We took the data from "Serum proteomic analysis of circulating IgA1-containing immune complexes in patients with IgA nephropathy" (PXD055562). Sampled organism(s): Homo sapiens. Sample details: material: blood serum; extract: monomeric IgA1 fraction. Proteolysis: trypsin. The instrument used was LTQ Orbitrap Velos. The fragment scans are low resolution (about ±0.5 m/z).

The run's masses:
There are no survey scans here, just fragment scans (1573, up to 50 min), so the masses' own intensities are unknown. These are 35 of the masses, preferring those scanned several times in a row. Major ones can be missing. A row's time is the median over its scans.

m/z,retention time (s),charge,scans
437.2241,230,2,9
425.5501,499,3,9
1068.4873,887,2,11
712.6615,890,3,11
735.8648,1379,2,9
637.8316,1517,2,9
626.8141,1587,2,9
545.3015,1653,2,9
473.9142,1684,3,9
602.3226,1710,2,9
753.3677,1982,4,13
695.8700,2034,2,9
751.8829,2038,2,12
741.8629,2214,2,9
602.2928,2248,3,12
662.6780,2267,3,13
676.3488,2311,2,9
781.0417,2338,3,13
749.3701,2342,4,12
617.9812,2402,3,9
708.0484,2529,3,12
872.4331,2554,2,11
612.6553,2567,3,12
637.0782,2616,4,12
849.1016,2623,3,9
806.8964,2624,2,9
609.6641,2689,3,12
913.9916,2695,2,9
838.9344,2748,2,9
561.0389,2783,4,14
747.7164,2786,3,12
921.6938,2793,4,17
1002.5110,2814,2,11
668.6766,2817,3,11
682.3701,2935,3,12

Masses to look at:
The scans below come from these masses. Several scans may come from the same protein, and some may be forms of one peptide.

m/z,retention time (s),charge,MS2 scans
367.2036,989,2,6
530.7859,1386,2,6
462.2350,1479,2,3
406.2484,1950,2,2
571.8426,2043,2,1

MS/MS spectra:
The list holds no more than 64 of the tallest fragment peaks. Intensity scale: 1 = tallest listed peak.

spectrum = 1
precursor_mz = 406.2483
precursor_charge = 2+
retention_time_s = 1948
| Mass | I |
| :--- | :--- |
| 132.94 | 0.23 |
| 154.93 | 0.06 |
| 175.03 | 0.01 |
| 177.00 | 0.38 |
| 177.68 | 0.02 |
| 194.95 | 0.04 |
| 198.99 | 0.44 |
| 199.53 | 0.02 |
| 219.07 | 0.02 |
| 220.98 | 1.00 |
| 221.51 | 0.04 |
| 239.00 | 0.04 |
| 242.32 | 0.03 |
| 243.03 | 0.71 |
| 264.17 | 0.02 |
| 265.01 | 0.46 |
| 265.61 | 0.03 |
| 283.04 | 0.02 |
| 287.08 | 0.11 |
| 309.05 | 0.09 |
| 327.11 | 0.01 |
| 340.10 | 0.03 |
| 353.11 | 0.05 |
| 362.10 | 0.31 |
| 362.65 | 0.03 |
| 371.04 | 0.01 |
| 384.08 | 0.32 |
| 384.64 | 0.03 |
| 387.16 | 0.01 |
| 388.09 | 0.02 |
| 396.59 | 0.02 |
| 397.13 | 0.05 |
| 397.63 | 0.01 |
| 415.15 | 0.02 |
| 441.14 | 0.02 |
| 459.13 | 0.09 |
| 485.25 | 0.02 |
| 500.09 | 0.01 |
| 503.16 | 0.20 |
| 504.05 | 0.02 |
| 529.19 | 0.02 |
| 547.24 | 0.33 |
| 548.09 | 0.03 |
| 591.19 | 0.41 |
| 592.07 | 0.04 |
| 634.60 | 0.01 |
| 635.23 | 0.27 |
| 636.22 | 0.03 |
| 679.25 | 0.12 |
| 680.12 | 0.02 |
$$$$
Proposed sequence: unidentified

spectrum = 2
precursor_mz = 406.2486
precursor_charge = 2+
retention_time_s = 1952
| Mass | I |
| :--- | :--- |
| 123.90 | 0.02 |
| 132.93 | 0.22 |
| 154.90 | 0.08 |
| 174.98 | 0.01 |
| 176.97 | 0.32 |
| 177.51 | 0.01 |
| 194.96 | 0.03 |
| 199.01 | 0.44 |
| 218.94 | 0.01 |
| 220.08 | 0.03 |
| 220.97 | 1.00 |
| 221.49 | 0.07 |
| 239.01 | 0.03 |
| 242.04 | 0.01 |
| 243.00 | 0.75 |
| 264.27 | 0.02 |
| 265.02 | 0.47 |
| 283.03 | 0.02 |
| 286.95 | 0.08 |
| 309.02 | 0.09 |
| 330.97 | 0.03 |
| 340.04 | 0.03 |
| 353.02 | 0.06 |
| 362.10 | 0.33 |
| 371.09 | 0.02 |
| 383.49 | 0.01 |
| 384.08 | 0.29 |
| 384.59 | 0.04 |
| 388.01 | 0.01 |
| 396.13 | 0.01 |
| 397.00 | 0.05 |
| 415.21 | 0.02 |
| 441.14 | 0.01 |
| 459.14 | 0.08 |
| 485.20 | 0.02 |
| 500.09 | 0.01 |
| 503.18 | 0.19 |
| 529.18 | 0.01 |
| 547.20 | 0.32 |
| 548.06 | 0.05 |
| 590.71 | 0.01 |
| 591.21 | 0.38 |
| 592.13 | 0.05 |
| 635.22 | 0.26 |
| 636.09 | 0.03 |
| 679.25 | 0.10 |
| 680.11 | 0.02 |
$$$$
Proposed sequence: unassigned

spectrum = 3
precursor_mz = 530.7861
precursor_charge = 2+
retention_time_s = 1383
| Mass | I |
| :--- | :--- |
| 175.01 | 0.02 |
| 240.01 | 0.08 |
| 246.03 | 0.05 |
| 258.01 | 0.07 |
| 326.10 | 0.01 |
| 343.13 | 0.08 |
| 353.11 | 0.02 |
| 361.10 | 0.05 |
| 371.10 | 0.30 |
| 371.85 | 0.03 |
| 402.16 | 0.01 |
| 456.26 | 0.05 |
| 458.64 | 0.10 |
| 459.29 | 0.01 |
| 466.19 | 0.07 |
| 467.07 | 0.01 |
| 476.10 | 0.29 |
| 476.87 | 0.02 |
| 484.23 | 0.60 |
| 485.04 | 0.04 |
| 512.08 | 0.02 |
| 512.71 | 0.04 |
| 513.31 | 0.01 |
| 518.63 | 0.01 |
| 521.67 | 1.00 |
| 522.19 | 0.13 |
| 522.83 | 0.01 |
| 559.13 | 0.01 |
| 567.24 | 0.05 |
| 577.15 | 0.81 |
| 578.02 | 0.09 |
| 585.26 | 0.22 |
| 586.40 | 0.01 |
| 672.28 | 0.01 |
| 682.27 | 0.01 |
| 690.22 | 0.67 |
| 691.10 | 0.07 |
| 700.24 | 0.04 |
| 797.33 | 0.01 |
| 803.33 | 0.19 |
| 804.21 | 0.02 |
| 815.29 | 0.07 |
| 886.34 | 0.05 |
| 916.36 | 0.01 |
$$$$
Proposed sequence: LQELESVSR
Certainty: 25%
Also possible: RTLLSPSGTE (10%); something unlisted (65%)
The fragments do not clearly separate these candidates.
What each peak is under the best match: 175.01 (y1) | 361.10 (y3) | 577.15 (y5) | 690.22 (y6) | 371.10 (b3) | 484.23 (b4) | 700.24 (b6) | 886.34 (b8) | 353.11 (b3-H2O) | 466.19 (b4-H2O) | 682.27 (b6-H2O) | 456.26 (a4) | 585.26 (a5) | 343.13 (a3 or y3-H2O) | 521.67 (prec-H2O++) | 485.04 (b4 M+1) | 578.02 (y5 M+1) | 691.10 (y6 M+1)

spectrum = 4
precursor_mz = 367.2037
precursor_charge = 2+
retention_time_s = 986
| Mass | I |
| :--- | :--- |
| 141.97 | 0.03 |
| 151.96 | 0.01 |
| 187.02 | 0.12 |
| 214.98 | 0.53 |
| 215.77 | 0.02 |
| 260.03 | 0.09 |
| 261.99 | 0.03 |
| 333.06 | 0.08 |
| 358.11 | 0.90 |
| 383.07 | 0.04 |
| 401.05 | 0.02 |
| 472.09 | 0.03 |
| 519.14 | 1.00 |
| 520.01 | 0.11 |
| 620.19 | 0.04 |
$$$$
Proposed sequence: unidentified

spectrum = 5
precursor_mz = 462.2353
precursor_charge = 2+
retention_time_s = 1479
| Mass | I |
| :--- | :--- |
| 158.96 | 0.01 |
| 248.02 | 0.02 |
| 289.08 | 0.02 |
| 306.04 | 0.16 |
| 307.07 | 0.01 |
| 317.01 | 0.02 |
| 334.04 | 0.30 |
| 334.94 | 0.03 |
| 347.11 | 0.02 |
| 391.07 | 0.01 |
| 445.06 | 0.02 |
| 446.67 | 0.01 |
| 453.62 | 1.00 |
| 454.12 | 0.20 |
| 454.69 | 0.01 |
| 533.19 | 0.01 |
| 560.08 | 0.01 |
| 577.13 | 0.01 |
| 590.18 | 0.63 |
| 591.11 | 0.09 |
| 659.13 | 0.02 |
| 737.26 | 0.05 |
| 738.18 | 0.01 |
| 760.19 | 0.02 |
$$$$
Proposed sequence: no confident match

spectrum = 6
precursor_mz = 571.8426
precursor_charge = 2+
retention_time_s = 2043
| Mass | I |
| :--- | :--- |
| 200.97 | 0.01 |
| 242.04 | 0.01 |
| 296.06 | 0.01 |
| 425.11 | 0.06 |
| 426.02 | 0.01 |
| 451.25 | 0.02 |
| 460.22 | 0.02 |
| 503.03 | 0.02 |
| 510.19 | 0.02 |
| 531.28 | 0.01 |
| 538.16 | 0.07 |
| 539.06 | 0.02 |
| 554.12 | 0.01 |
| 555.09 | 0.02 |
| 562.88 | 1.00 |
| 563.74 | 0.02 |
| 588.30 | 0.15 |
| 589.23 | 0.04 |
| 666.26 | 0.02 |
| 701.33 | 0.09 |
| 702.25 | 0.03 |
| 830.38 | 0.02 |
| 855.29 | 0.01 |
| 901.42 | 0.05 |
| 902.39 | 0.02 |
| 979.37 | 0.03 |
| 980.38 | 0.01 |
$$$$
Proposed sequence: KIAELNSVIR
Certainty: 90%
Also possible: none found
Source protein: Janus kinase and microtubule-interacting protein 1 (JAKMIP1, Q96N16)
What each peak is: 588.30 (y5) | 701.33 (y6) | 901.42 (y8) | 425.11 (b4-NH3) | 538.16 (b5-NH3) | 562.88 (prec-H2O++) | 426.02 (b4-NH3 M+1) | 539.06 (b5-NH3 M+1) | 589.23 (y5 M+1) | 702.25 (y6 M+1) | 902.39 (y8 M+1)

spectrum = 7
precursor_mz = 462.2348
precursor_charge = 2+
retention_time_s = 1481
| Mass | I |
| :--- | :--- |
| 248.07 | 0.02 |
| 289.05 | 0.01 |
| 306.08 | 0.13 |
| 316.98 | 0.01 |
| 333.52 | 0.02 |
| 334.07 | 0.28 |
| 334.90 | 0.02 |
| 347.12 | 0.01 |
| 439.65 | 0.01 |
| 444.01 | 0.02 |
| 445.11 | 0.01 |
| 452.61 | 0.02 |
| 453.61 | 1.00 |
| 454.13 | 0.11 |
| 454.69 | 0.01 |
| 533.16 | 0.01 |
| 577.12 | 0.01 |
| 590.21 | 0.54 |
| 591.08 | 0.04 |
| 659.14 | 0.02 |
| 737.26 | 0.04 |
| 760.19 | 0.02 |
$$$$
Proposed sequence: no confident match

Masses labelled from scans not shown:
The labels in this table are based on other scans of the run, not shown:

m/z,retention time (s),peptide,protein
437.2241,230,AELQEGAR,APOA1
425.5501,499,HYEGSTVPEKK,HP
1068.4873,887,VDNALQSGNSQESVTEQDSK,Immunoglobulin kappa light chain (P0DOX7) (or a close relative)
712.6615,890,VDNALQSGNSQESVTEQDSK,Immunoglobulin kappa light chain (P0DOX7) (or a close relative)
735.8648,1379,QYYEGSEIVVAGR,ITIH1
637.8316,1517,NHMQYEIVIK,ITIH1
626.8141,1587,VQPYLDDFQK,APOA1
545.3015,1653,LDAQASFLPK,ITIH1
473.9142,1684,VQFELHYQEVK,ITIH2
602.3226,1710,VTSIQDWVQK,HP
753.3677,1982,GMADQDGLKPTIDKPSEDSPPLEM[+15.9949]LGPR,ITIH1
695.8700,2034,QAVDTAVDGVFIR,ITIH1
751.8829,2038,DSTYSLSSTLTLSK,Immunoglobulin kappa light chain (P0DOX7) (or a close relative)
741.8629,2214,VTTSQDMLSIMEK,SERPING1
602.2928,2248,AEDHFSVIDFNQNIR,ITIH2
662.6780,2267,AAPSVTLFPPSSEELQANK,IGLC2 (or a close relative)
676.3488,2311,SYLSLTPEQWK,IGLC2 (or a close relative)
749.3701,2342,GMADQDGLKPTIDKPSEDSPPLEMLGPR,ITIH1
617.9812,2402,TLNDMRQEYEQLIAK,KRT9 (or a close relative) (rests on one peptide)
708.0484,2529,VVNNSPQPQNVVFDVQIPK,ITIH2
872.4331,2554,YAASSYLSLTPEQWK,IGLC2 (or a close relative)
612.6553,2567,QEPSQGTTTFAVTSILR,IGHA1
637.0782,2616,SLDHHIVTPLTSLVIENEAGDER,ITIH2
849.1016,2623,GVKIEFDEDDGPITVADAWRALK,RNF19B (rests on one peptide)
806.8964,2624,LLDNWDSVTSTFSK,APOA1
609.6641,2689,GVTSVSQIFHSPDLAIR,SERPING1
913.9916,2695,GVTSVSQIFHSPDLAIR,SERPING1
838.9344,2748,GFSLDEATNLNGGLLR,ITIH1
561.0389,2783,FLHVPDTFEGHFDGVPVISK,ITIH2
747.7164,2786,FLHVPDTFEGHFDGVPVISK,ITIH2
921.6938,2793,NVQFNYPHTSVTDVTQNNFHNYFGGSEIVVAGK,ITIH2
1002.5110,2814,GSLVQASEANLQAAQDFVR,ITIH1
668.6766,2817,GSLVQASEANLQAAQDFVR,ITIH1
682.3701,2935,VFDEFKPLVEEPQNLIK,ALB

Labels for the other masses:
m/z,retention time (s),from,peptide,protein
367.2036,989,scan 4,no label,-
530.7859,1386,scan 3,LQELESVSR (only a guess),-
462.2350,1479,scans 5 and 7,no label,-
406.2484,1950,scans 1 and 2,no label,-
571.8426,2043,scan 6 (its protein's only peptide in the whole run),KIAELNSVIR,JAKMIP1 (rests on one peptide)
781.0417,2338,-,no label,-